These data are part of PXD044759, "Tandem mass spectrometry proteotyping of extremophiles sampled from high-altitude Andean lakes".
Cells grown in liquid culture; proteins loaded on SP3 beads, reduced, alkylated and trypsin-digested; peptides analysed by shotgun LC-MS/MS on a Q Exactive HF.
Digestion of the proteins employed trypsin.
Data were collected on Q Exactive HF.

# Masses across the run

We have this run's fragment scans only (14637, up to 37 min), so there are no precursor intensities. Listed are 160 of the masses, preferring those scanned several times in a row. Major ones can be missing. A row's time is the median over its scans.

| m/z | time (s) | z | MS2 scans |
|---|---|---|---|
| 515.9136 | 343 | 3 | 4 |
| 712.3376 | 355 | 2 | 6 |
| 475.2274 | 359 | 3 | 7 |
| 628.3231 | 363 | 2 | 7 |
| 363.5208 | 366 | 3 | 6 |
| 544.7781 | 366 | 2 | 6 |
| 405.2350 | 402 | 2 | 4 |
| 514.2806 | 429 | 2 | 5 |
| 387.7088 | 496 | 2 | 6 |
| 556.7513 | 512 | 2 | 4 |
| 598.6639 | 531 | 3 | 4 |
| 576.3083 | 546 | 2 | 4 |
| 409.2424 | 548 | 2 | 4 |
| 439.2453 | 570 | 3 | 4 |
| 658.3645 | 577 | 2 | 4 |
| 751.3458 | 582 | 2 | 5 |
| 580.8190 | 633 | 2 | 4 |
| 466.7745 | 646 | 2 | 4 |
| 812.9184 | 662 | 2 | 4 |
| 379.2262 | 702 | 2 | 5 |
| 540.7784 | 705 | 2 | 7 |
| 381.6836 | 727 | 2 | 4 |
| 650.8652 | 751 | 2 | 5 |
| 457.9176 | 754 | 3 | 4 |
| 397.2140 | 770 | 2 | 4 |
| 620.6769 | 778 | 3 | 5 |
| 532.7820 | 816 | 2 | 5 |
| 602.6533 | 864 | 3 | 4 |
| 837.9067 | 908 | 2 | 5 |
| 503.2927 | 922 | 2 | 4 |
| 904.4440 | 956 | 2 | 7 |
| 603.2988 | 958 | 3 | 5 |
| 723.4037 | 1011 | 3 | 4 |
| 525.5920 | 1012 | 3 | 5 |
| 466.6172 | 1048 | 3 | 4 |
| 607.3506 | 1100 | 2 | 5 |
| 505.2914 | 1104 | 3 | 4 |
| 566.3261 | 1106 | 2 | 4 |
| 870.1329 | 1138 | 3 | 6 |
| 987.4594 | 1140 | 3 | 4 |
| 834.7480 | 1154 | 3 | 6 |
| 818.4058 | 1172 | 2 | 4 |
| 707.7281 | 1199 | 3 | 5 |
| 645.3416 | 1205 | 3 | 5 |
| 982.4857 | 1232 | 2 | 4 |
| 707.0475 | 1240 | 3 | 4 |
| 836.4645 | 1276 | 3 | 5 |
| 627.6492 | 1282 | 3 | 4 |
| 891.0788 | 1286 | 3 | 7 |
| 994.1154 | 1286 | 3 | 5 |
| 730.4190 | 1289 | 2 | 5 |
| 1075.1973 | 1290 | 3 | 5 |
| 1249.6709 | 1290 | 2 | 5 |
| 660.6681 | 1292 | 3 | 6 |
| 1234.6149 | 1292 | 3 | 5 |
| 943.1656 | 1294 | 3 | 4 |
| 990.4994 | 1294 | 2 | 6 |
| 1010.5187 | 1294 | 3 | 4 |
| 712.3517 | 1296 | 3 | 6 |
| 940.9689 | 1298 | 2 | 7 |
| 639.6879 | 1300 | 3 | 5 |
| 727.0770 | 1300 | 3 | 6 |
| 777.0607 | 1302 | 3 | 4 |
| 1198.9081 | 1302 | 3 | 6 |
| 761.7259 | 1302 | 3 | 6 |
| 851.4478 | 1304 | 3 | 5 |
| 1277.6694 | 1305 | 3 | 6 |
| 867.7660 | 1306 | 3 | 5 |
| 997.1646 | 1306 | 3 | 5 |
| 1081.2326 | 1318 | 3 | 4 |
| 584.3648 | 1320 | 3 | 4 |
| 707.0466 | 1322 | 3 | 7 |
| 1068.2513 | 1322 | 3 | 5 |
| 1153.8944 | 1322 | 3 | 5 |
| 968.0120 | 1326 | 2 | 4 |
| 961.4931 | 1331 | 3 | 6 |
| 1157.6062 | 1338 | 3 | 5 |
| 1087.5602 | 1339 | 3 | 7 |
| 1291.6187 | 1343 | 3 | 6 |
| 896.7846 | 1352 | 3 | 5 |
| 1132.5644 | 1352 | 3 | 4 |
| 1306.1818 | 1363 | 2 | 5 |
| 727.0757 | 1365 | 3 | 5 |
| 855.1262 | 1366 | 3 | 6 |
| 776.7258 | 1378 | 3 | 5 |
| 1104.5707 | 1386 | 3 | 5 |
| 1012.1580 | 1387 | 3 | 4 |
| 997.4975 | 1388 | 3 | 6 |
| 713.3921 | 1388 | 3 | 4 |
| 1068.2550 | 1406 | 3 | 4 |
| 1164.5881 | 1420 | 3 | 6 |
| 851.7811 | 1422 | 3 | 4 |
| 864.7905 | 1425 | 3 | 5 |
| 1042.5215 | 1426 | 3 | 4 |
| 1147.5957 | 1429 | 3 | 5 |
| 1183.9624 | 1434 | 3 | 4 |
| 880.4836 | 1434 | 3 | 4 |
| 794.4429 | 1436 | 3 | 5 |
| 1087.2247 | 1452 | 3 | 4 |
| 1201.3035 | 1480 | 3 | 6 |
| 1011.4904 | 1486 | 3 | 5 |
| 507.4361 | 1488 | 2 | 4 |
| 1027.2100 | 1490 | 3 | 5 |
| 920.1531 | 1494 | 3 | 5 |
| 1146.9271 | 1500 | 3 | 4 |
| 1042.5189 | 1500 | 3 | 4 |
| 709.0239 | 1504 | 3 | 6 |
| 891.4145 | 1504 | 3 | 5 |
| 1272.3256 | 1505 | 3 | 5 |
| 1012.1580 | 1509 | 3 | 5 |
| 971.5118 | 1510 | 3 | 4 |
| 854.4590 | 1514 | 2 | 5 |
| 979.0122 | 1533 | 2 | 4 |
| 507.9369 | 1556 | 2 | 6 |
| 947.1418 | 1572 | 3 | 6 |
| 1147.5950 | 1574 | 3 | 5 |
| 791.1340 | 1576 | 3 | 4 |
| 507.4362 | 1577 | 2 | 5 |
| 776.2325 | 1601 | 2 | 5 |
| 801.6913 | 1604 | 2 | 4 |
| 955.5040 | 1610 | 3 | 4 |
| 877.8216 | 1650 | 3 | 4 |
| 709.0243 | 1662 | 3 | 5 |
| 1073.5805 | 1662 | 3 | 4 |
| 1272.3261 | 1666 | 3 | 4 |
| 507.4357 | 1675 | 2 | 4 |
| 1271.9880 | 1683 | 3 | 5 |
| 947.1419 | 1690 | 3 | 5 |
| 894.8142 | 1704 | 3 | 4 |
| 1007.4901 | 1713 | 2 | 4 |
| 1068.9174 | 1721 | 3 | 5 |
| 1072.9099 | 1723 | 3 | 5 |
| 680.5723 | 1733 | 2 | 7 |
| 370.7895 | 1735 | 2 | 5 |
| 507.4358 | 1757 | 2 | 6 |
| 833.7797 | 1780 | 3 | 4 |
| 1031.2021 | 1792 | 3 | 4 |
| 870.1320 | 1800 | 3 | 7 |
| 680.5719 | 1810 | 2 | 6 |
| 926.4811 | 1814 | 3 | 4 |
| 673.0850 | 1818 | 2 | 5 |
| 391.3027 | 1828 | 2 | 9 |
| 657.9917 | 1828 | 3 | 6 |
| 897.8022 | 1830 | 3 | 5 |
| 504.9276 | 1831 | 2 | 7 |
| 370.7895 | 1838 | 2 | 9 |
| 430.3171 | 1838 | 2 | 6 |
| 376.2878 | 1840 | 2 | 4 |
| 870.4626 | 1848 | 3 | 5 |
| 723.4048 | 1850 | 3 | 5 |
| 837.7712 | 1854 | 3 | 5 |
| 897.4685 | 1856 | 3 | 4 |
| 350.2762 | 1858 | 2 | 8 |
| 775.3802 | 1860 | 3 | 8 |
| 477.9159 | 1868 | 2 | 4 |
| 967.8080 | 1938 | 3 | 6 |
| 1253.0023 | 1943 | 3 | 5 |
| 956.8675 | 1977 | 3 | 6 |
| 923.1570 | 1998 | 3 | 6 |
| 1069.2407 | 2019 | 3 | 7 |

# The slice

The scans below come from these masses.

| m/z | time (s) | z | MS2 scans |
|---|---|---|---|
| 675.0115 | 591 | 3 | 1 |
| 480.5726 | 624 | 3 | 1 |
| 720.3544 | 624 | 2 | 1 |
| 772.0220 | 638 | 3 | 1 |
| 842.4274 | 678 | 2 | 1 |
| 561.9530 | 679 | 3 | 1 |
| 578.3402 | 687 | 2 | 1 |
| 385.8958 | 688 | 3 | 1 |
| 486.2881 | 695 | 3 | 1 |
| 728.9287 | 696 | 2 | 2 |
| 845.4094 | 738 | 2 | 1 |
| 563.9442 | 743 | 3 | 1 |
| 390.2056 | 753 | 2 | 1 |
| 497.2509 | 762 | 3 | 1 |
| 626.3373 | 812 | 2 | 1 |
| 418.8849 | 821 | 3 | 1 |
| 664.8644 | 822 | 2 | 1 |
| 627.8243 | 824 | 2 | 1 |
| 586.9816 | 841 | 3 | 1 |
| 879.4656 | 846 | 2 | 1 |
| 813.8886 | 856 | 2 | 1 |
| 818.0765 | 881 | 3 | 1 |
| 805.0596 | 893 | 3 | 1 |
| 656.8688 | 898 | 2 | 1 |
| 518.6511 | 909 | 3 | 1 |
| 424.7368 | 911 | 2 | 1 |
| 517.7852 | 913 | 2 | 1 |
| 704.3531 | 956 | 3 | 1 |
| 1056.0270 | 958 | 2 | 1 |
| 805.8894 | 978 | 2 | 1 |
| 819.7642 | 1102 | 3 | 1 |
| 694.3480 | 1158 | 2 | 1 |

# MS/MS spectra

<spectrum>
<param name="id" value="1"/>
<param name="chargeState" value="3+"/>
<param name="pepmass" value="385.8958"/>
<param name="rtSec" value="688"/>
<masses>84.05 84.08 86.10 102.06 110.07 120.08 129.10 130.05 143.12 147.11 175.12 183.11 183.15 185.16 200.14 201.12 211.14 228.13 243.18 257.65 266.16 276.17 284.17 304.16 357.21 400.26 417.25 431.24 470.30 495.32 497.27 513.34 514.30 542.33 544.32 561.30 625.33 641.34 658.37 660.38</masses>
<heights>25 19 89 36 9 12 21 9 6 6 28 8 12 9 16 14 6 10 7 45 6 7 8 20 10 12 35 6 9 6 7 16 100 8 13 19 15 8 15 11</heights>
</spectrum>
Interpretation: AKVTLEPLER (99%)
What each peak is: 84.05 [E-H2O immonium] | 84.08 [K-NH3 immonium] | 86.10 [L/I immonium] | 102.06 [E immonium] | 175.12 [y1] | 183.11 [b2-NH3] | 183.15 [internal-PL-CO] | 200.14 [b2] | 201.12 [internal-VT] | 211.14 [internal-PL] | 257.65 [y4(2+)] | 304.16 [y2] | 400.26 [b4] | 417.25 [y3] | 495.32 [b5-H2O] | 513.34 [b5] | 514.30 [y4] | 625.33 [y5-H2O]

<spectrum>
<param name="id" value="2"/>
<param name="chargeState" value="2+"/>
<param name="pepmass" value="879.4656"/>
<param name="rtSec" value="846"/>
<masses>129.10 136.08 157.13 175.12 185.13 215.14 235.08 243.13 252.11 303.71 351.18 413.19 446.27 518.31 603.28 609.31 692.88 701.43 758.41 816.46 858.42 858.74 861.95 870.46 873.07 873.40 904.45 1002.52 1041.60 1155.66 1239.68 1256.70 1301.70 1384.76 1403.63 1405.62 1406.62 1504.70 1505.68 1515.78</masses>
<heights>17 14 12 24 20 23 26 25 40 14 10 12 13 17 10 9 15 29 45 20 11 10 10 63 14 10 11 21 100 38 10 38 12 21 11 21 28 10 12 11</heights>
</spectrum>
Interpretation: EIMGATNPKDALAGTLR (99%)
What each peak is: 157.13 [internal-AL-CO] | 175.12 [y1] | 185.13 [internal-AL] | 215.14 [a2] | 243.13 [b2] | 413.19 [b4-H2O] | 446.27 [y4] | 603.28 [b6] | 692.88 [y14(2+)] | 701.43 [y7] | 758.41 [y15(2+)] | 816.46 [y8] | 870.46 [precursor-H2O(2+)] | 1041.60 [y10] | 1155.66 [y11] | 1239.68 [y12-NH3] | 1256.70 [y12] | 1384.76 [y14] | 1515.78 [y15]

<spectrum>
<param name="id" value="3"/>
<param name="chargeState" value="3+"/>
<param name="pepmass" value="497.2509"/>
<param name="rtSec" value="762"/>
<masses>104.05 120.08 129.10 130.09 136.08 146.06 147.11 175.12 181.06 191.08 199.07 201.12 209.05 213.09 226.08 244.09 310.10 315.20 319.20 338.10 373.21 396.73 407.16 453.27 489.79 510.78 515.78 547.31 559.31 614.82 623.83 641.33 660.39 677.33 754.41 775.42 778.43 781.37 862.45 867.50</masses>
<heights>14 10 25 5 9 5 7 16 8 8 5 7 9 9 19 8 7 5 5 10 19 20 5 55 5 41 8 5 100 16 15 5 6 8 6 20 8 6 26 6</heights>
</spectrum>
Interpretation: ENEPDIYNAIRR (99%)
What each peak is: 136.08 [Y immonium] | 175.12 [y1] | 213.09 [internal-PD] | 226.08 [b2-H2O] | 244.09 [b2] | 315.20 [y5(2+)] | 373.21 [y9(3+)] | 396.73 [y6(2+)] | 453.27 [y7(2+)] | 510.78 [y8(2+)] | 559.31 [y9(2+)] | 614.82 [y10-H2O(2+)] | 623.83 [y10(2+)] | 775.42 [y6-NH3]

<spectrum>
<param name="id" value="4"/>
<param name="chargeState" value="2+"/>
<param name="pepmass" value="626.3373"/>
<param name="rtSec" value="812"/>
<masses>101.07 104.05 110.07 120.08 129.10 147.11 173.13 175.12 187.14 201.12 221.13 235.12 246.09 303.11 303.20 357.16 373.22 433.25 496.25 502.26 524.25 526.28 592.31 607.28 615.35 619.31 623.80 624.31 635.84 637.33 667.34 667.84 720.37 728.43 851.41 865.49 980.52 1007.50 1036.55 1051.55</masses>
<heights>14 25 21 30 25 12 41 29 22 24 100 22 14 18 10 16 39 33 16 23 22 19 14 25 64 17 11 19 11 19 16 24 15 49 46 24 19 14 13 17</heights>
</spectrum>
Interpretation: SLADHLLEPTR (99%)
What each peak is: 110.07 [H immonium] | 173.13 [a2] | 175.12 [y1] | 201.12 [b2] | 373.22 [y3] | 433.25 [y7(2+)] | 496.25 [a5] | 502.26 [y4] | 524.25 [b5] | 526.28 [y9(2+)] | 615.35 [y5] | 637.33 [b6] | 728.43 [y6] | 865.49 [y7] | 980.52 [y8] | 1051.55 [y9]

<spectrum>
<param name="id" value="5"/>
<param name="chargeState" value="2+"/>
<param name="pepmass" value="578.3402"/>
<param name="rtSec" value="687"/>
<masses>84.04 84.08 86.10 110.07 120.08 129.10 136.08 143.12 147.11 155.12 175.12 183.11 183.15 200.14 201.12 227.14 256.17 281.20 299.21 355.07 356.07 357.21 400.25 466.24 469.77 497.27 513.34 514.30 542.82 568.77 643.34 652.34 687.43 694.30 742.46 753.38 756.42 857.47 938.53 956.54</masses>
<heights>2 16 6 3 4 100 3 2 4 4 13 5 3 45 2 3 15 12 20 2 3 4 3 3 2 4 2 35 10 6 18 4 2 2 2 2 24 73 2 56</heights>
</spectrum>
The same neutral mass as scan 1, at another charge and at about the same time. Shared peaks include that scan's b2, b4, b5, y1 and y4.
Interpretation: AKVTLEPLER (99%)
What each peak is: 84.04 [E-H2O immonium] | 84.08 [K-NH3 immonium] | 86.10 [L/I immonium] | 175.12 [y1] | 183.11 [b2-NH3] | 200.14 [b2] | 201.12 [internal-VT] | 281.20 [b3-H2O] | 299.21 [b3] | 400.25 [b4] | 469.77 [y8-H2O(2+)] | 497.27 [y4-NH3] | 513.34 [b5] | 514.30 [y4] | 542.82 [y9(2+)] | 643.34 [y5] | 756.42 [y6] | 857.47 [y7] | 938.53 [y8-H2O] | 956.54 [y8]

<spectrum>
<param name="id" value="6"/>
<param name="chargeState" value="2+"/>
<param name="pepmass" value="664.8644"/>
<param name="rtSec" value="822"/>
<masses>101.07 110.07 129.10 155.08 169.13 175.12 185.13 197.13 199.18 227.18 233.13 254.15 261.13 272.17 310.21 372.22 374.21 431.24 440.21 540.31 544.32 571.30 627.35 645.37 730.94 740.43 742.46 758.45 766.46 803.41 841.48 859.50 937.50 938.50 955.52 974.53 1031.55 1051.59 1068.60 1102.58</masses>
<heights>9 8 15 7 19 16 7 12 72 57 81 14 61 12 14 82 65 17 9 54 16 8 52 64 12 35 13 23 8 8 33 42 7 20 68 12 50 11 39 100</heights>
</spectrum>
Interpretation: M[Oxidation]LLNTLSPAPGAK (99%)
What each peak is: 129.10 [y1-H2O] | 155.08 [internal-PG] | 197.13 [b2-CH4SO] | 199.18 [internal-LL-CO] | 227.18 [internal-LL] | 233.13 [a2] | 261.13 [b2] | 310.21 [b3-CH4SO] | 372.22 [y4] | 374.21 [b3] | 540.31 [y6] | 627.35 [y7] | 740.43 [y8] | 841.48 [y9] | 937.50 [y10-H2O] | 938.50 [y10-NH3] | 955.52 [y10] | 1051.59 [y11-NH3] | 1068.60 [y11]

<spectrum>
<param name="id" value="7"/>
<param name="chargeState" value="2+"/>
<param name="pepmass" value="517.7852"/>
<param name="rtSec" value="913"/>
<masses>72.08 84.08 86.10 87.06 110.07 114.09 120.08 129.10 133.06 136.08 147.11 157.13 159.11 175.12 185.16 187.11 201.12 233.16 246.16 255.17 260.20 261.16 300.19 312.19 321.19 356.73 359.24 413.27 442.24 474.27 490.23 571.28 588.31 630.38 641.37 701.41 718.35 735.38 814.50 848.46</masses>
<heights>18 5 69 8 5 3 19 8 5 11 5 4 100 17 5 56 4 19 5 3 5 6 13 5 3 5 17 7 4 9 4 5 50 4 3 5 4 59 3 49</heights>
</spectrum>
Interpretation: SVLFNDIAR (99%)
What each peak is: 72.08 [V immonium] | 86.10 [L/I immonium] | 87.06 [N immonium] | 120.08 [F immonium] | 159.11 [a2] | 175.12 [y1] | 187.11 [b2] | 233.16 [internal-LF-CO] | 246.16 [y2] | 261.16 [internal-LF] | 300.19 [b3] | 359.24 [y3] | 474.27 [y4] | 490.23 [internal-LFND] | 571.28 [y5-NH3] | 588.31 [y5] | 718.35 [y6-NH3] | 735.38 [y6] | 848.46 [y7]
Apparently also in the isolation window: RGIDKAVIAAVAELK (3+, m/z 518.65): 147.11 [y1] | 260.20 [y2] | 442.24 [b4] | 630.38 [y6] | 641.37 [b6] | 701.41 [y7] | 814.50 [y8]

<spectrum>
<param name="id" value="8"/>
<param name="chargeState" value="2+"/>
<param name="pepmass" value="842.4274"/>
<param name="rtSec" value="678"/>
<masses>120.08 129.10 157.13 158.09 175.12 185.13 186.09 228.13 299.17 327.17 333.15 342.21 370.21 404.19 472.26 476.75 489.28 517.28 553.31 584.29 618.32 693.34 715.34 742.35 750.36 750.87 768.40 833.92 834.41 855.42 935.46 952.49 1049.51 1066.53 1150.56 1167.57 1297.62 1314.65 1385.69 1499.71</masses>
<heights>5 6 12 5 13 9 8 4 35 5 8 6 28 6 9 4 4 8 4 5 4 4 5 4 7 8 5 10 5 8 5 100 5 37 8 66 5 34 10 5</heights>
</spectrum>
Interpretation: AINAFTNPSTNSYKR (98%)
What each peak is: 120.08 [F immonium] | 157.13 [a2] | 158.09 [y1-NH3] | 175.12 [y1] | 185.13 [b2] | 186.09 [internal-NA] | 228.13 [internal-IN] | 299.17 [b3] | 333.15 [internal-NAF] | 342.21 [a4] | 370.21 [b4] | 476.75 [y8(2+)] | 489.28 [a5] | 517.28 [b5] | 553.31 [y4] | 584.29 [y10(2+)] | 618.32 [b6] | 693.34 [y12(2+)] | 715.34 [b7-NH3] | 750.36 [y13(2+)] | 750.87 [y13(2+) M+1] | 768.40 [y6] | 833.92 [precursor-NH3(2+)] | 855.42 [y7] | 935.46 [y8-NH3] | 952.49 [y8] | 1049.51 [y9-NH3] | 1066.53 [y9] | 1167.57 [y10] | 1297.62 [y11-NH3] | 1314.65 [y11] | 1385.69 [y12] | 1499.71 [y13]

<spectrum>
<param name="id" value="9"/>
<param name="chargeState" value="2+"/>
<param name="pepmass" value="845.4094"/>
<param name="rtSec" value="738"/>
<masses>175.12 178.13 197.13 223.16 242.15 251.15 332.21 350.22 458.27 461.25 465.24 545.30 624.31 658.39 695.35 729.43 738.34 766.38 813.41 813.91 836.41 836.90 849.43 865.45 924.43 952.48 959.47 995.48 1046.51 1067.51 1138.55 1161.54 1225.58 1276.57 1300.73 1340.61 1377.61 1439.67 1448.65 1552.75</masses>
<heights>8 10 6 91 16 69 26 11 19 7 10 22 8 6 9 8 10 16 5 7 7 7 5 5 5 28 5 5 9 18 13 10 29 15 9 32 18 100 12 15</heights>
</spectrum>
Interpretation: HIVDSADSVAAYAQSR (99%)
What each peak is: 175.12 [y1] | 223.16 [a2] | 242.15 [internal-VAA] | 251.15 [b2] | 332.21 [b3-H2O] | 350.22 [b3] | 461.25 [y4] | 465.24 [b4] | 624.31 [y5] | 695.35 [y6] | 738.34 [b7] | 766.38 [y7] | 836.41 [precursor-H2O(2+)] | 836.90 [precursor-NH3(2+)] | 865.45 [y8] | 924.43 [b9] | 952.48 [y9] | 995.48 [b10] | 1067.51 [y10] | 1138.55 [y11] | 1225.58 [y12] | 1340.61 [y13] | 1439.67 [y14] | 1552.75 [y15]

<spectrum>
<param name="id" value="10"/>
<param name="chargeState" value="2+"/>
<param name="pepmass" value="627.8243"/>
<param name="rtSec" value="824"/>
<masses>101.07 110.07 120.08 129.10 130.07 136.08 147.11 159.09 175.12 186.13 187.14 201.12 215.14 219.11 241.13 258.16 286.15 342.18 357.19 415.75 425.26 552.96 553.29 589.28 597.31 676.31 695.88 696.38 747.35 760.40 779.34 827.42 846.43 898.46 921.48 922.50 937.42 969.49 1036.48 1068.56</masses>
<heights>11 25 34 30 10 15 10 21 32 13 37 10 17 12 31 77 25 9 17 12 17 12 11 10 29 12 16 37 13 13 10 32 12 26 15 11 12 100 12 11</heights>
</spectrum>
Interpretation: WVAAMVGDIHR (99%)
What each peak is: 110.07 [H immonium] | 159.09 [W immonium] | 175.12 [y1] | 258.16 [a2] | 286.15 [b2] | 357.19 [b3] | 425.26 [y3] | 597.31 [y5] | 696.38 [y6] | 827.42 [y7] | 898.46 [y8] | 969.49 [y9] | 1068.56 [y10]
Apparently also in the isolation window: KGEM[Oxidation]NFDVVVASPDAMR (3+, m/z 627.97): 589.28 [y5] | 676.31 [y6] | 747.35 [y7] | 1036.48 [b9]

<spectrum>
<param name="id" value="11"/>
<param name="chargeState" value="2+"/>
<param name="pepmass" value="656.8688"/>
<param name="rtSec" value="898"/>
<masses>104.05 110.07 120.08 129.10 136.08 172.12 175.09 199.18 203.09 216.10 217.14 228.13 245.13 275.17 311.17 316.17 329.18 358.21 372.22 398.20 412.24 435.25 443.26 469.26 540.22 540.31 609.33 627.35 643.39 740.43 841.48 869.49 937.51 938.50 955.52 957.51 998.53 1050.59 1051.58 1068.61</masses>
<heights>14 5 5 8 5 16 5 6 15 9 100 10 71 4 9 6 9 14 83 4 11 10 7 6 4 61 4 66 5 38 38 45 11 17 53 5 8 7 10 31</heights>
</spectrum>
Against scan 6, the neutral mass is about 15.99 Da lighter. Shared peaks include that scan's y4, y6, y7, y8, y9, y10 and y11. Shifted by that mass: that scan's b2 to 245.13, b3 to 358.21.
Interpretation: MLLNTLSPAPGAK (99%)
What each peak is: 104.05 [M immonium] | 129.10 [y1-H2O] | 216.10 [internal-NT] | 217.14 [a2] | 228.13 [internal-LN] | 245.13 [b2] | 275.17 [y3] | 311.17 [internal-LNT-H2O] | 329.18 [internal-LNT] | 358.21 [b3] | 372.22 [y4] | 412.24 [y9-H2O(2+)] | 443.26 [y5] | 469.26 [y10-H2O(2+)] | 540.31 [y6] | 609.33 [y7-H2O] | 627.35 [y7] | 740.43 [y8] | 841.48 [y9] | 937.51 [y10-H2O] | 938.50 [y10-NH3] | 955.52 [y10] | 1050.59 [y11-H2O] | 1051.58 [y11-NH3] | 1068.61 [y11]

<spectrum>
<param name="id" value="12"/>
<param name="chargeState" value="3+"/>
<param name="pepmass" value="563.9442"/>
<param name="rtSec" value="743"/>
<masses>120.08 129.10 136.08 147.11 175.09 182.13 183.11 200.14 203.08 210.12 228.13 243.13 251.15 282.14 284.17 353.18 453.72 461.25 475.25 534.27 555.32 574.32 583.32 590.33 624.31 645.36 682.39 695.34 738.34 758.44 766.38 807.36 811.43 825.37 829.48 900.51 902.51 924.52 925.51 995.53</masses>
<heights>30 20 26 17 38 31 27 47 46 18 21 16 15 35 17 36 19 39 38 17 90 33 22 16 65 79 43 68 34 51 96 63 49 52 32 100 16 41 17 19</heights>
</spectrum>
The same neutral mass as scan 9, in a different charge state and at about the same time. Shared peaks include scan 9's b2, b7, y4, y5, y6 and y7.
Interpretation: HIVDSADSVAAYAQSR (99%)
What each peak is: 136.08 [Y immonium] | 251.15 [b2] | 453.72 [b9-H2O(2+)] | 461.25 [y4] | 624.31 [y5] | 695.34 [y6] | 738.34 [b7] | 766.38 [y7] | 807.36 [b8-H2O] | 825.37 [b8]
Apparently also in the isolation window: QVAALAVAGAEK (2+, m/z 564.32): 147.11 [y1] | 228.13 [b2] | 475.25 [y5] | 574.32 [y6] | 645.36 [y7] | 758.44 [y8] | 900.51 [y10]

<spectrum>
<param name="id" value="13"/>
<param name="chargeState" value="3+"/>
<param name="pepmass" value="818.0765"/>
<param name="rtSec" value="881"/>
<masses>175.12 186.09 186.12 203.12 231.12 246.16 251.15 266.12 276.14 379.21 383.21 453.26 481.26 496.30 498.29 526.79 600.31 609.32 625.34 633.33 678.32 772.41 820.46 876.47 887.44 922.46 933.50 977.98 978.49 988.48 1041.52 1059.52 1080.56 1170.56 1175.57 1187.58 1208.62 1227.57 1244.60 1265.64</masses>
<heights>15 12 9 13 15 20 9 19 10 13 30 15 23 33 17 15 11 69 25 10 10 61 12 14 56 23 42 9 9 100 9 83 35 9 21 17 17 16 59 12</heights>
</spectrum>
Interpretation: VMIHQPLGGFQGQATDFEIHAR (99%)
What each peak is: 175.12 [y1] | 186.09 [internal-QG] | 203.12 [a2] | 231.12 [b2] | 246.16 [y2] | 251.15 [internal-IH] | 266.12 [internal-HQ] | 276.14 [internal-FQ] | 379.21 [internal-IHQ] | 383.21 [y3] | 453.26 [a4] | 481.26 [b4] | 496.30 [y4] | 600.31 [internal-PLGGFQ] | 609.32 [b5] | 625.34 [y5] | 633.33 [b12(2+)] | 678.32 [y12-NH3(2+)] | 772.41 [y6] | 876.47 [b8] | 887.44 [y7] | 922.46 [y17(2+)] | 933.50 [b9] | 977.98 [y18-NH3(2+)] | 988.48 [y8] | 1041.52 [y9-H2O] | 1059.52 [y9] | 1080.56 [b10] | 1170.56 [y10-NH3] | 1187.58 [y10] | 1208.62 [b11] | 1227.57 [y11-NH3] | 1244.60 [y11] | 1265.64 [b12]

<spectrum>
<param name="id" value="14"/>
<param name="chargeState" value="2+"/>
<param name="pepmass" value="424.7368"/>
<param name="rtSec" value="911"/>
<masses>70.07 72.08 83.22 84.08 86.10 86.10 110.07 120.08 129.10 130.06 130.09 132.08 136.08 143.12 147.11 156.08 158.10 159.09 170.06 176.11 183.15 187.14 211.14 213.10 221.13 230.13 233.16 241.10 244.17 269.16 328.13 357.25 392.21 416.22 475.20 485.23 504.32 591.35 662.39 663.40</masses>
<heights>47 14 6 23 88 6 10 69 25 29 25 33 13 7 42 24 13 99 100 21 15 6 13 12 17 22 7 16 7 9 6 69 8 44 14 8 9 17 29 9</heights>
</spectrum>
Interpretation: WASFPLK (99%)
What each peak is: 70.07 [P immonium] | 84.08 [K-NH3 immonium] | 86.10 [L/I immonium] | 120.08 [F immonium] | 129.10 [y1-H2O] | 130.09 [y1-NH3] | 147.11 [y1] | 159.09 [W immonium] | 183.15 [internal-PL-CO] | 211.14 [internal-PL] | 230.13 [a2] | 357.25 [y3] | 416.22 [precursor-NH3(2+)] | 504.32 [y4] | 591.35 [y5] | 662.39 [y6]

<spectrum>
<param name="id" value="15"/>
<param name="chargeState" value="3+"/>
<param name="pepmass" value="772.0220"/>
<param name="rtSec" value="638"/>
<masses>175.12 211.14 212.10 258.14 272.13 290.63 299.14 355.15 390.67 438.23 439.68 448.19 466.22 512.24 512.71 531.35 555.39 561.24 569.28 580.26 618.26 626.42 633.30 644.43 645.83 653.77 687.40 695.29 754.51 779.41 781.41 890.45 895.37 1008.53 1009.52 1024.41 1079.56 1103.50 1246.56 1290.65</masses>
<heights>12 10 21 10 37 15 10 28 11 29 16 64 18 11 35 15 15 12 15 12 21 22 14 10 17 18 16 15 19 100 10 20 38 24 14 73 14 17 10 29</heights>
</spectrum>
Interpretation: RN[Deamidated]GHNEADEPNATQPLMYQK (95%)
What each peak is: 211.14 [internal-PL] | 212.10 [internal-PN] | 258.14 [y2-NH3] | 272.13 [b2] | 290.63 [b5(2+)] | 355.15 [b6(2+)] | 390.67 [b7(2+)] | 438.23 [y3] | 439.68 [b8-NH3(2+)] | 448.19 [b8(2+)] | 466.22 [b4] | 512.24 [internal-PNATQ] | 512.71 [b9(2+)] | 561.24 [b10(2+)] | 569.28 [y4] | 580.26 [b5] | 618.26 [b11(2+)] | 633.30 [internal-PLMYQ] | 645.83 [y11(2+)] | 653.77 [b12(2+)] | 695.29 [b13-H2O(2+)] | 779.41 [y6] | 890.45 [y7-NH3] | 895.37 [b8] | 1008.53 [y8] | 1024.41 [b9] | 1079.56 [y9] | 1290.65 [y11]

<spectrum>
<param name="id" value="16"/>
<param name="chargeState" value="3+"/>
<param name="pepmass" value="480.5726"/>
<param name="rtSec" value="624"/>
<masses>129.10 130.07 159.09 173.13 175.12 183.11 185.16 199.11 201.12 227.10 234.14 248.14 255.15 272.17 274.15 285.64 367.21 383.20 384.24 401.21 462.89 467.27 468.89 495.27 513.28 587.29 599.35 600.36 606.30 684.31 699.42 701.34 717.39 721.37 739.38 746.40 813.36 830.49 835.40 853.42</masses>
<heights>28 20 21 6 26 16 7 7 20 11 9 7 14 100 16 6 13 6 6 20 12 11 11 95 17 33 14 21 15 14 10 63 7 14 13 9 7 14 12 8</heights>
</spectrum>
Interpretation: EVRQPENWEPR (99%)
What each peak is: 159.09 [W immonium] | 175.12 [y1] | 199.11 [internal-PE-CO] | 201.12 [a2] | 227.10 [internal-PE] | 248.14 [b4-H2O(2+)] | 255.15 [y2-NH3] | 272.17 [y2] | 285.64 [y4-NH3(2+)] | 367.21 [b3-H2O] | 383.20 [y3-H2O] | 384.24 [internal-VRQ] | 401.21 [y3] | 495.27 [b4-H2O] | 513.28 [b4] | 587.29 [y4] | 606.30 [y9(2+)] | 684.31 [y5-NH3] | 701.34 [y5] | 721.37 [b6-H2O] | 739.38 [b6] | 813.36 [y6-NH3] | 835.40 [b7-H2O] | 853.42 [b7]

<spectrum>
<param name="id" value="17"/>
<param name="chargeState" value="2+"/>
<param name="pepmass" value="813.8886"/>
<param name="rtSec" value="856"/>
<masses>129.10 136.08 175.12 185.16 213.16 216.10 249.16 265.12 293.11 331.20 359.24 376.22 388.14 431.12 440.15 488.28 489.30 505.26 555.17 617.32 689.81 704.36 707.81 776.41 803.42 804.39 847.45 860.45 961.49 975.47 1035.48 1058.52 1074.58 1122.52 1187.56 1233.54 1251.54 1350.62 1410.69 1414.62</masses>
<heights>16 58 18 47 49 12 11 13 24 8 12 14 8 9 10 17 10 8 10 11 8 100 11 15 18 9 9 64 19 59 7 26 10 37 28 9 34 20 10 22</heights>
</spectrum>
Interpretation: VLYEM[Oxidation]DGVSEELAR (99%)
What each peak is: 136.08 [Y immonium] | 175.12 [y1] | 185.16 [a2] | 213.16 [b2] | 265.12 [internal-YE-CO] | 293.11 [internal-YE] | 359.24 [y3] | 376.22 [b3] | 440.15 [internal-YEM[Oxidation]] | 488.28 [y4] | 505.26 [b4] | 555.17 [internal-YEM[Oxidation]D] | 617.32 [y5] | 704.36 [y6] | 707.81 [y12(2+)] | 803.42 [y7] | 860.45 [y8] | 975.47 [y9] | 1058.52 [y10-CH4SO] | 1122.52 [y10] | 1187.56 [y11-CH4SO] | 1233.54 [y11-H2O] | 1251.54 [y11] | 1350.62 [y12-CH4SO] | 1414.62 [y12]

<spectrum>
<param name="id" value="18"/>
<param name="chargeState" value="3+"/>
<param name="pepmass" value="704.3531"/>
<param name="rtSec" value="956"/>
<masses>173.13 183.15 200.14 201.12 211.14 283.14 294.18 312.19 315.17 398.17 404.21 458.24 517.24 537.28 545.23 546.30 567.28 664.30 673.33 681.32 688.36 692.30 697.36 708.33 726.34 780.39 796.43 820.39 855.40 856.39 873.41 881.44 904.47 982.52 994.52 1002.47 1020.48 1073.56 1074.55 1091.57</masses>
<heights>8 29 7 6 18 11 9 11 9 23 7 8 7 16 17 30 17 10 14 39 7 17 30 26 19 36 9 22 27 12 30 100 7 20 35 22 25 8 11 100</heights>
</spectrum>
Interpretation: EAKPGQDFFPLTVNYQEK (99%)
What each peak is: 173.13 [internal-TV-CO] | 183.15 [internal-PL-CO] | 200.14 [internal-AK] | 201.12 [internal-TV] | 211.14 [internal-PL] | 283.14 [internal-PGQ] | 294.18 [internal-PLT-H2O] | 312.19 [internal-PLT] | 315.17 [internal-TVN] | 398.17 [internal-PGQD] | 404.21 [y3] | 537.28 [y9-H2O(2+)] | 545.23 [internal-PGQDF] | 546.30 [y9(2+)] | 567.28 [y4] | 664.30 [y5-NH3] | 681.32 [y5] | 688.36 [internal-PLTVNY] | 692.30 [internal-PGQDFF] | 708.33 [b7-H2O] | 726.34 [b7] | 780.39 [y6] | 855.40 [b8-H2O] | 873.41 [b8] | 881.44 [y7] | 994.52 [y8] | 1002.47 [b9-H2O] | 1020.48 [b9] | 1073.56 [y9-H2O] | 1074.55 [y9-NH3] | 1091.57 [y9]

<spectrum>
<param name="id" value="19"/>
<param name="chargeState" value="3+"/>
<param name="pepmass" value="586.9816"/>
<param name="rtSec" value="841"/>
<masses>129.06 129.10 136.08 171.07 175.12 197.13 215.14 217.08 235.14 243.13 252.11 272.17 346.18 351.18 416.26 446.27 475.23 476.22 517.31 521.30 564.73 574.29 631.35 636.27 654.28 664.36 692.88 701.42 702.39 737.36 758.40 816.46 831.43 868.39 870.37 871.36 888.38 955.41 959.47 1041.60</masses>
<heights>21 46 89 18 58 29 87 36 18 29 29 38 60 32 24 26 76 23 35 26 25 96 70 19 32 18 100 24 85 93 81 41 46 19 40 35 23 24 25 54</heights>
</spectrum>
Interpretation: EIMGATNPKDALAGTLR isolated at M+1 (99%)
What each peak is: 175.12 [y1] | 215.14 [a2] | 243.13 [b2] | 446.27 [y4] | 517.31 [y5] | 664.36 [y13(2+)] | 692.88 [y14(2+)] | 701.42 [y7] | 758.40 [y15(2+)] | 816.46 [y8] | 1041.60 [y10]

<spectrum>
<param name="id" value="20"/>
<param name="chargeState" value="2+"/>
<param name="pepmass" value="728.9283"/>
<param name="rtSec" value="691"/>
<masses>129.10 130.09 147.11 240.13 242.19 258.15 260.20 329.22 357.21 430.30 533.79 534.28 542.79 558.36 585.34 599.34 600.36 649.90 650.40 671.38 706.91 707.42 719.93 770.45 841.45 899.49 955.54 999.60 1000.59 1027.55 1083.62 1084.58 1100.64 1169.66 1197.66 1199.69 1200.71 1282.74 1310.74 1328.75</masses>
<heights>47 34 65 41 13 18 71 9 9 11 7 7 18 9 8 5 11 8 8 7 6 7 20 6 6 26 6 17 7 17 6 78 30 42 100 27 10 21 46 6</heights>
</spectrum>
Interpretation: GTVVTGRVEQGIIK (99%)
What each peak is: 129.10 [y1-H2O] | 130.09 [y1-NH3] | 147.11 [y1] | 240.13 [b3-H2O] | 242.19 [y2-H2O] | 258.15 [b3] | 260.20 [y2] | 329.22 [a4] | 357.21 [b4] | 430.30 [y4] | 533.79 [b11-H2O(2+)] | 534.28 [b11-NH3(2+)] | 542.79 [b11(2+)] | 558.36 [y5] | 599.34 [b12(2+)] | 600.36 [y11(2+)] | 649.90 [y12(2+)] | 650.40 [y12(2+) M+1] | 671.38 [b7] | 719.93 [precursor-H2O(2+)] | 770.45 [b8] | 899.49 [b9] | 999.60 [y9] | 1027.55 [b10] | 1083.62 [y10-NH3] | 1084.58 [b11] | 1100.64 [y10] | 1169.66 [a12] | 1197.66 [b12] | 1282.74 [a13] | 1310.74 [b13]

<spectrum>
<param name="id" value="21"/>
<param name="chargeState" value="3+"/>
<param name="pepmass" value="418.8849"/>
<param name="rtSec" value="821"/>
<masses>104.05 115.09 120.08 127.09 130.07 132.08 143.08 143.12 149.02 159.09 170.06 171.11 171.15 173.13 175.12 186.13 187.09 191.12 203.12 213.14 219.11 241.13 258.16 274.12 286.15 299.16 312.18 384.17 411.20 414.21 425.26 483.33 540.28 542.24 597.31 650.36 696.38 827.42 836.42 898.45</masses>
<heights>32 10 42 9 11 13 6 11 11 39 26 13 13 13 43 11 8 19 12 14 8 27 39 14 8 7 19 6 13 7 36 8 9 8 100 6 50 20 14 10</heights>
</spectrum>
The same neutral mass as scan 10, in a different charge state and at about the same time. The peaks in common include that scan's b2, y1, y3, y5, y6, y7 and y8.
Interpretation: WVAAMVGDIHR (99%)
What each peak is: 104.05 [M immonium] | 115.09 [internal-AA-CO] | 143.08 [internal-AA] | 143.12 [internal-VA-CO] | 159.09 [W immonium] | 171.11 [internal-VA] | 175.12 [y1] | 213.14 [y3(2+)] | 258.16 [a2] | 274.12 [internal-AAM] | 286.15 [b2] | 299.16 [y5(2+)] | 312.18 [y2] | 414.21 [y7(2+)] | 425.26 [y3] | 540.28 [y4] | 597.31 [y5] | 696.38 [y6] | 827.42 [y7] | 898.45 [y8]

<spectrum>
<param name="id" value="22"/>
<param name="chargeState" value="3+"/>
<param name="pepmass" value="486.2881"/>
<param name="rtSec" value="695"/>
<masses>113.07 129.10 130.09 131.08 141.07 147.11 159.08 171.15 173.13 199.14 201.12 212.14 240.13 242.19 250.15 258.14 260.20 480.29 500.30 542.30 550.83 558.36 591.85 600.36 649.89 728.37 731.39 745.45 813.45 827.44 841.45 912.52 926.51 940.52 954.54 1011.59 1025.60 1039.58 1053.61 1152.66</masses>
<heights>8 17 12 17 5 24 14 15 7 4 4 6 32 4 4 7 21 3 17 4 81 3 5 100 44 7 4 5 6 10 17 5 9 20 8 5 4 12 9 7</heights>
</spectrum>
Same neutral mass as scan 20, in a different charge state and at about the same time. The peaks in common include scan 20's b3, y1, y2, y5, y11(2+) and y12(2+).
Interpretation: GTVVTGRVEQGIIK (99%)
What each peak is: 129.10 [y1-H2O] | 130.09 [y1-NH3] | 131.08 [a2] | 141.07 [b2-H2O] | 147.11 [y1] | 159.08 [b2] | 171.15 [internal-VV-CO] | 173.13 [internal-TV-CO] | 199.14 [internal-VV] | 201.12 [internal-TV] | 240.13 [b3-H2O] | 242.19 [y2-H2O] | 258.14 [b3] | 260.20 [y2] | 480.29 [precursor-H2O(3+)] | 500.30 [y9(2+)] | 550.83 [y10(2+)] | 558.36 [y5] | 600.36 [y11(2+)] | 649.89 [y12(2+)]

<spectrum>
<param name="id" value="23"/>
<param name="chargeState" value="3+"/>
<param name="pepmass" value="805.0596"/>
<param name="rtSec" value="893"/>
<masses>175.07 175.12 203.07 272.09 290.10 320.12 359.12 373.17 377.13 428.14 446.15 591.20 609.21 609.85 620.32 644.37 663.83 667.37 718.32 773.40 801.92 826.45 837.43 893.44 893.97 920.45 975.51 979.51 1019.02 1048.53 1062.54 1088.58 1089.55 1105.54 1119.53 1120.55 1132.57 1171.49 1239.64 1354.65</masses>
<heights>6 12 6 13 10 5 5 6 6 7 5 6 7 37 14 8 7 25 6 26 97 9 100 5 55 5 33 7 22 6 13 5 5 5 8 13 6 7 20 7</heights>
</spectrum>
Interpretation: SSDSSYLAGPDDIYVSPSQIRR (99%)
What each peak is: 175.07 [b2] | 175.12 [y1] | 203.07 [internal-SD] | 272.09 [b3-H2O] | 290.10 [b3] | 359.12 [b4-H2O] | 377.13 [b4] | 446.15 [b5-H2O] | 609.21 [b6-H2O] | 609.85 [y10(2+)] | 667.37 [y11(2+)] | 773.40 [y13(2+)] | 801.92 [y14(2+)] | 826.45 [y7-NH3] | 837.43 [y15(2+)] | 893.97 [y16(2+)] | 975.51 [y17(2+)] | 1019.02 [y18(2+)] | 1062.54 [y19(2+)] | 1088.58 [y9-NH3]

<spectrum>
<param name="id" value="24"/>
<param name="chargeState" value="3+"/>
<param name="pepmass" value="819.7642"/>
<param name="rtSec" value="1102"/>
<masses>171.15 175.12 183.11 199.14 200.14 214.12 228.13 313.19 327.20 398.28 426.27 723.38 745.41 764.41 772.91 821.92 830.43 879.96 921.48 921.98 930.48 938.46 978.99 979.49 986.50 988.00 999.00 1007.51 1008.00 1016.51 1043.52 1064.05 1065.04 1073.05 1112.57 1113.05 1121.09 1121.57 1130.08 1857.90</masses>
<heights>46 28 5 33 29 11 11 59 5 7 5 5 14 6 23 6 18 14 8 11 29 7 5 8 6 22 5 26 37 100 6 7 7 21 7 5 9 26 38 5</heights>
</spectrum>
Interpretation: VVNLGDSVEVMVLEIDEERRR (99%)
What each peak is: 171.15 [a2] | 175.12 [y1] | 199.14 [b2] | 200.14 [internal-NL-CO] | 214.12 [internal-VN] | 228.13 [internal-NL] | 313.19 [b3] | 327.20 [internal-VNL] | 398.28 [a4] | 426.27 [b4] | 723.38 [y11(2+)] | 745.41 [y5] | 772.91 [y12(2+)] | 921.48 [y15-H2O(2+)] | 921.98 [y15-NH3(2+)] | 930.48 [y15(2+)] | 978.99 [y16-H2O(2+)] | 979.49 [y16-NH3(2+)] | 988.00 [y16(2+)] | 1007.51 [y17-H2O(2+)] | 1008.00 [y17-NH3(2+)] | 1016.51 [y17(2+)] | 1073.05 [y18(2+)] | 1121.57 [y19-NH3(2+)] | 1130.08 [y19(2+)]

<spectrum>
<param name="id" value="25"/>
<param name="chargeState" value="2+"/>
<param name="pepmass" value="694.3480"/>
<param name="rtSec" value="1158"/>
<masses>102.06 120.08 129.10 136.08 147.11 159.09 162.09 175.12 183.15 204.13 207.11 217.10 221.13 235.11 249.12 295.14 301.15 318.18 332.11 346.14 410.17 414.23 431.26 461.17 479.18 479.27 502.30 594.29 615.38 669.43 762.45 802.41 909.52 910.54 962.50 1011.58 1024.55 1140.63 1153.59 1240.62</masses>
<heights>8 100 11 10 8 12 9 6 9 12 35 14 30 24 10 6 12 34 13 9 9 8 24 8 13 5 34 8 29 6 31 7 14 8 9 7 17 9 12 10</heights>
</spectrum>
Interpretation: FSEDFFLAINGK (99%)
What each peak is: 102.06 [E immonium] | 120.08 [F immonium] | 129.10 [y1-H2O] | 147.11 [y1] | 204.13 [y2] | 207.11 [a2] | 235.11 [b2] | 295.14 [internal-FF] | 301.15 [y3-NH3] | 318.18 [y3] | 332.11 [internal-SED] | 346.14 [b3-H2O] | 410.17 [internal-DFF] | 414.23 [y4-NH3] | 431.26 [y4] | 461.17 [b4-H2O] | 479.18 [b4] | 479.27 [internal-FFLA] | 502.30 [y5] | 615.38 [y6] | 762.45 [y7] | 909.52 [y8] | 1024.55 [y9] | 1153.59 [y10] | 1240.62 [y11]

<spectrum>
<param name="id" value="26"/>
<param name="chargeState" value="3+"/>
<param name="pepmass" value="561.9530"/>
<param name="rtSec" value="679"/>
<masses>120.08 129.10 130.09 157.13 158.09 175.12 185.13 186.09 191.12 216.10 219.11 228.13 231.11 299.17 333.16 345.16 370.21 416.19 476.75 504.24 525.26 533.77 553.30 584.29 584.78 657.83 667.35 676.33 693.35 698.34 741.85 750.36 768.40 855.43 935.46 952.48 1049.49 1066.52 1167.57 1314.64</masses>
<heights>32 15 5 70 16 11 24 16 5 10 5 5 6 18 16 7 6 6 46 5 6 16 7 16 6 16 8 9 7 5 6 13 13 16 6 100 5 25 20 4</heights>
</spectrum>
Same neutral mass as scan 8, in a different charge state and at about the same time. Shared peaks include scan 8's y8, y8(2+), y9, y10, y10(2+), y11, y12(2+) and y13(2+).
Interpretation: AINAFTNPSTNSYKR (98%)
What each peak is: 120.08 [F immonium] | 157.13 [a2] | 158.09 [y1-NH3] | 175.12 [y1] | 185.13 [b2] | 186.09 [internal-NA] | 191.12 [internal-AF-CO] | 216.10 [internal-TN] | 219.11 [internal-AF] | 228.13 [internal-IN] | 299.17 [b3] | 333.16 [internal-NAF] | 370.21 [b4] | 476.75 [y8(2+)] | 525.26 [y9-NH3(2+)] | 533.77 [y9(2+)] | 553.30 [y4] | 584.29 [y10(2+)] | 657.83 [y11(2+)] | 667.35 [y5] | 693.35 [y12(2+)] | 741.85 [y13-NH3(2+)] | 750.36 [y13(2+)] | 768.40 [y6] | 855.43 [y7] | 935.46 [y8-NH3] | 952.48 [y8] | 1049.49 [y9-NH3] | 1066.52 [y9] | 1167.57 [y10] | 1314.64 [y11]

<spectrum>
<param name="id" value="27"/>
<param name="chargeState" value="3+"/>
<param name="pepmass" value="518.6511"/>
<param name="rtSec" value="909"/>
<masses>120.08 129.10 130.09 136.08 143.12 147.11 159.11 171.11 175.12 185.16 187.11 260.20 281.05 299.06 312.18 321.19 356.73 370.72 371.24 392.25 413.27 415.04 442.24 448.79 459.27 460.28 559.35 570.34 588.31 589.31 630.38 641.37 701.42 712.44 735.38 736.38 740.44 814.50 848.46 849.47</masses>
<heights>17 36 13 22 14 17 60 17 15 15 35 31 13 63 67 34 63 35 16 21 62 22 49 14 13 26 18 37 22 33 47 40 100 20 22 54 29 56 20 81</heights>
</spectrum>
Interpretation: RGIDKAVIAAVAELK (99%)
What each peak is: 129.10 [y1-H2O] | 130.09 [y1-NH3] | 143.12 [internal-GI-CO] | 147.11 [y1] | 171.11 [internal-GI] | 260.20 [y2] | 312.18 [b6-H2O(2+)] | 321.19 [b6(2+)] | 370.72 [b7(2+)] | 442.24 [b4] | 460.28 [y4] | 559.35 [y5] | 570.34 [b5] | 630.38 [y6] | 641.37 [b6] | 701.42 [y7] | 740.44 [b7] | 814.50 [y8]

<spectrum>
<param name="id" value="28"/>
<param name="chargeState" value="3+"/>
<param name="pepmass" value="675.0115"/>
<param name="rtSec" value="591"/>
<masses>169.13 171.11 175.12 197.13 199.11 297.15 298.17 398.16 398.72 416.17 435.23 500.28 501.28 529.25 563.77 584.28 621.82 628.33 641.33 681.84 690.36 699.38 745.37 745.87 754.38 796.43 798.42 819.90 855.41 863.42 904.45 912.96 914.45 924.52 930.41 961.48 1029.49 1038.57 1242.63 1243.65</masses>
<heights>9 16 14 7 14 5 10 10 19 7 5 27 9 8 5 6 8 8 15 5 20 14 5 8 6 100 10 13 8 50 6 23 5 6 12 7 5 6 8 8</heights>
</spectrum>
Interpretation: TPVSMQHGFNKPAQPVER (99%)
What each peak is: 169.13 [internal-PV-CO] | 171.11 [a2] | 175.12 [y1] | 197.13 [internal-PV] | 199.11 [b2] | 297.15 [internal-PAQ] | 298.17 [b3] | 398.72 [y7(2+)] | 500.28 [y4] | 621.82 [y11(2+)] | 628.33 [y5] | 681.84 [y12-NH3(2+)] | 690.36 [y12(2+)] | 699.38 [y6] | 745.87 [y13-NH3(2+)] | 754.38 [y13(2+)] | 796.43 [y7] | 819.90 [y14(2+)] | 863.42 [y15(2+)] | 904.45 [y16-NH3(2+)] | 912.96 [y16(2+)] | 924.52 [y8] | 961.48 [y17(2+)] | 1038.57 [y9]

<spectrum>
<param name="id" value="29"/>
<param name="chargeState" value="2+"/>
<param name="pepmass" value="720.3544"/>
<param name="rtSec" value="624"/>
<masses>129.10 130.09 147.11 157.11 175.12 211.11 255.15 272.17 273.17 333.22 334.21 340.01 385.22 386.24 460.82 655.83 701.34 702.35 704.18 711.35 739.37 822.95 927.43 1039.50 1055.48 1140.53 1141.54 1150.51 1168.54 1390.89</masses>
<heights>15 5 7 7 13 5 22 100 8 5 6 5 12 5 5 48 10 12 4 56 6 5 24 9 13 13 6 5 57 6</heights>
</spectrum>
The same neutral mass as scan 16, at another charge and at about the same time. Shared peaks include scan 16's b6, y1, y2 and y5.
Interpretation: EVRQPENWEPR (99%)
What each peak is: 157.11 [y1-H2O] | 175.12 [y1] | 211.11 [b2-H2O] | 255.15 [y2-NH3] | 272.17 [y2] | 385.22 [b3] | 655.83 [y10(2+)] | 701.34 [y5] | 711.35 [precursor-H2O(2+)] | 739.37 [b6] | 927.43 [y7] | 1039.50 [b8] | 1055.48 [y8] | 1168.54 [b9]

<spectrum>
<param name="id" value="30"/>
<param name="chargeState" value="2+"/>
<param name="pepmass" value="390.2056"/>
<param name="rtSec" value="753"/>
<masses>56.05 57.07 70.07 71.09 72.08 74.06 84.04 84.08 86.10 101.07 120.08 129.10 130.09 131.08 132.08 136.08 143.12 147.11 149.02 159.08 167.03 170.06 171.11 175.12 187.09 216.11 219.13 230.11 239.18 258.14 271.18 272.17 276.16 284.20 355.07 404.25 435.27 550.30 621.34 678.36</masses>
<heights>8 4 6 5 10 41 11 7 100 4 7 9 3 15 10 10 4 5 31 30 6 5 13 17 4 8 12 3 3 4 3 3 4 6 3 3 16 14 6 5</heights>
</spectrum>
Interpretation: TGADFLR (98%)
What each peak is: 74.06 [a1] | 86.10 [L/I immonium] | 120.08 [F immonium] | 131.08 [a2] | 159.08 [b2] | 175.12 [y1] | 230.11 [b3] | 271.18 [y2-NH3] | 435.27 [y3] | 550.30 [y4] | 621.34 [y5] | 678.36 [y6]

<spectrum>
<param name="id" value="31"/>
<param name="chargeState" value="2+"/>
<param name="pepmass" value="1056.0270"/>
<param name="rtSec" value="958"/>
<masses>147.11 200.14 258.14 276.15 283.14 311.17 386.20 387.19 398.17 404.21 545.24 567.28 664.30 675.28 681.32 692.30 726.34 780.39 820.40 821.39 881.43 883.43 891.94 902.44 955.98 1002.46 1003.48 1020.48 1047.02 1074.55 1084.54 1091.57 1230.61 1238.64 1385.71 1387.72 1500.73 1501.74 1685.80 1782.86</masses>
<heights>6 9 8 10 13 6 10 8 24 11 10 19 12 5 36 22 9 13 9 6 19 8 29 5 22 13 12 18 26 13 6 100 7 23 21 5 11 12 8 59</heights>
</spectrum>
The same neutral mass as scan 18, at another charge and at about the same time. The peaks in common include that scan's b7, b9, y3, y4, y5, y6, y7 and y9.
Interpretation: EAKPGQDFFPLTVNYQEK (99%)
What each peak is: 147.11 [y1] | 200.14 [internal-AK] | 258.14 [y2-H2O] | 276.15 [y2] | 283.14 [internal-PGQ] | 311.17 [b3-H2O] | 386.20 [y3-H2O] | 387.19 [y3-NH3] | 398.17 [internal-PGQD] | 404.21 [y3] | 545.24 [internal-PGQDF] | 567.28 [y4] | 681.32 [y5] | 692.30 [internal-PGQDFF] | 726.34 [b7] | 780.39 [y6] | 881.43 [y7] | 883.43 [y15-NH3(2+)] | 891.94 [y15(2+)] | 955.98 [y16(2+)] | 1002.46 [b9-H2O] | 1020.48 [b9] | 1047.02 [precursor-H2O(2+)] | 1074.55 [y9-NH3] | 1091.57 [y9] | 1230.61 [b11] | 1238.64 [y10] | 1385.71 [y11] | 1500.73 [y12] | 1501.74 [y12 M+1] | 1685.80 [y14] | 1782.86 [y15]

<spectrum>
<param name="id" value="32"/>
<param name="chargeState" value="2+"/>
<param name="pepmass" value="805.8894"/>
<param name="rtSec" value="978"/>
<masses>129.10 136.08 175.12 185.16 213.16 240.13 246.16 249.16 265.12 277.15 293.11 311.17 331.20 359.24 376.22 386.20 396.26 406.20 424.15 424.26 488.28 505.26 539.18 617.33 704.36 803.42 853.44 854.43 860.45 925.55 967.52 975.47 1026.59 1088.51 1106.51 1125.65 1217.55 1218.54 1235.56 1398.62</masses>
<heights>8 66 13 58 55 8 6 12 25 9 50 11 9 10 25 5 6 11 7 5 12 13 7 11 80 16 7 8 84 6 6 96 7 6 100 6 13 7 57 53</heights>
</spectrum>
Against scan 17, this peptide measures about 16.00 Da lighter. Shared peaks include that scan's y1, y3, y4, y5, y6, y7, y8 and y9. Shifted by that mass: scan 17's y10 to 1106.51, y11 to 1235.56, y12 to 1398.62.
Interpretation: VLYEMDGVSEELAR (99%)
What each peak is: 136.08 [Y immonium] | 175.12 [y1] | 185.16 [a2] | 213.16 [b2] | 246.16 [y2] | 249.16 [internal-LY-CO] | 265.12 [internal-YE-CO] | 277.15 [internal-LY] | 293.11 [internal-YE] | 359.24 [y3] | 376.22 [b3] | 406.20 [internal-LYE] | 424.15 [internal-YEM] | 488.28 [y4] | 505.26 [b4] | 539.18 [internal-YEMD] | 617.33 [y5] | 704.36 [y6] | 803.42 [y7] | 860.45 [y8] | 975.47 [y9] | 1088.51 [y10-H2O] | 1106.51 [y10] | 1217.55 [y11-H2O] | 1218.54 [y11-NH3] | 1235.56 [y11] | 1398.62 [y12]

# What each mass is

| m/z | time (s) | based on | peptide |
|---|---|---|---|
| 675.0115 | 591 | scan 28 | TPVSMQHGFNKPAQPVER |
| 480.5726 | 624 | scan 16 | EVRQPENWEPR |
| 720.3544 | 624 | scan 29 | EVRQPENWEPR |
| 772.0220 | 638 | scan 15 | RN[Deamidated]GHNEADEPNATQPLMYQK |
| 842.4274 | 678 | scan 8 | AINAFTNPSTNSYKR |
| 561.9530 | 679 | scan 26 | AINAFTNPSTNSYKR |
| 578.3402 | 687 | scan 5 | AKVTLEPLER |
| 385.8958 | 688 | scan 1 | AKVTLEPLER |
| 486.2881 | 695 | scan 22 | GTVVTGRVEQGIIK |
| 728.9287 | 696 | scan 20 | GTVVTGRVEQGIIK |
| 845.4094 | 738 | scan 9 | HIVDSADSVAAYAQSR |
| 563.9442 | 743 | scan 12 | HIVDSADSVAAYAQSR |
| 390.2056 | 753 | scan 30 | TGADFLR |
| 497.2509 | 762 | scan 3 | ENEPDIYNAIRR |
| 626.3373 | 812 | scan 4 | SLADHLLEPTR |
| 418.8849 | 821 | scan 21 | WVAAMVGDIHR |
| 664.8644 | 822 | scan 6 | M[Oxidation]LLNTLSPAPGAK |
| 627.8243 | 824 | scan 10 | WVAAMVGDIHR |
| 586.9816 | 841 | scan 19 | EIMGATNPKDALAGTLR isolated at M+1 |
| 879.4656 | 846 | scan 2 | EIMGATNPKDALAGTLR |
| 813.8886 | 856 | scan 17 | VLYEM[Oxidation]DGVSEELAR |
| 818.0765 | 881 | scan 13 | VMIHQPLGGFQGQATDFEIHAR |
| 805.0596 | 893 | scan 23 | SSDSSYLAGPDDIYVSPSQIRR |
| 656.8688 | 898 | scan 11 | MLLNTLSPAPGAK |
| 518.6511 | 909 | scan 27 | RGIDKAVIAAVAELK |
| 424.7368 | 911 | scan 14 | WASFPLK |
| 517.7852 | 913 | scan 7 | SVLFNDIAR |
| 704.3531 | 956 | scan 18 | EAKPGQDFFPLTVNYQEK |
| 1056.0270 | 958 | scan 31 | EAKPGQDFFPLTVNYQEK |
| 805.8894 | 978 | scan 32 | VLYEMDGVSEELAR |
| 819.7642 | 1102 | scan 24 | VVNLGDSVEVMVLEIDEERRR |
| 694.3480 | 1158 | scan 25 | FSEDFFLAINGK |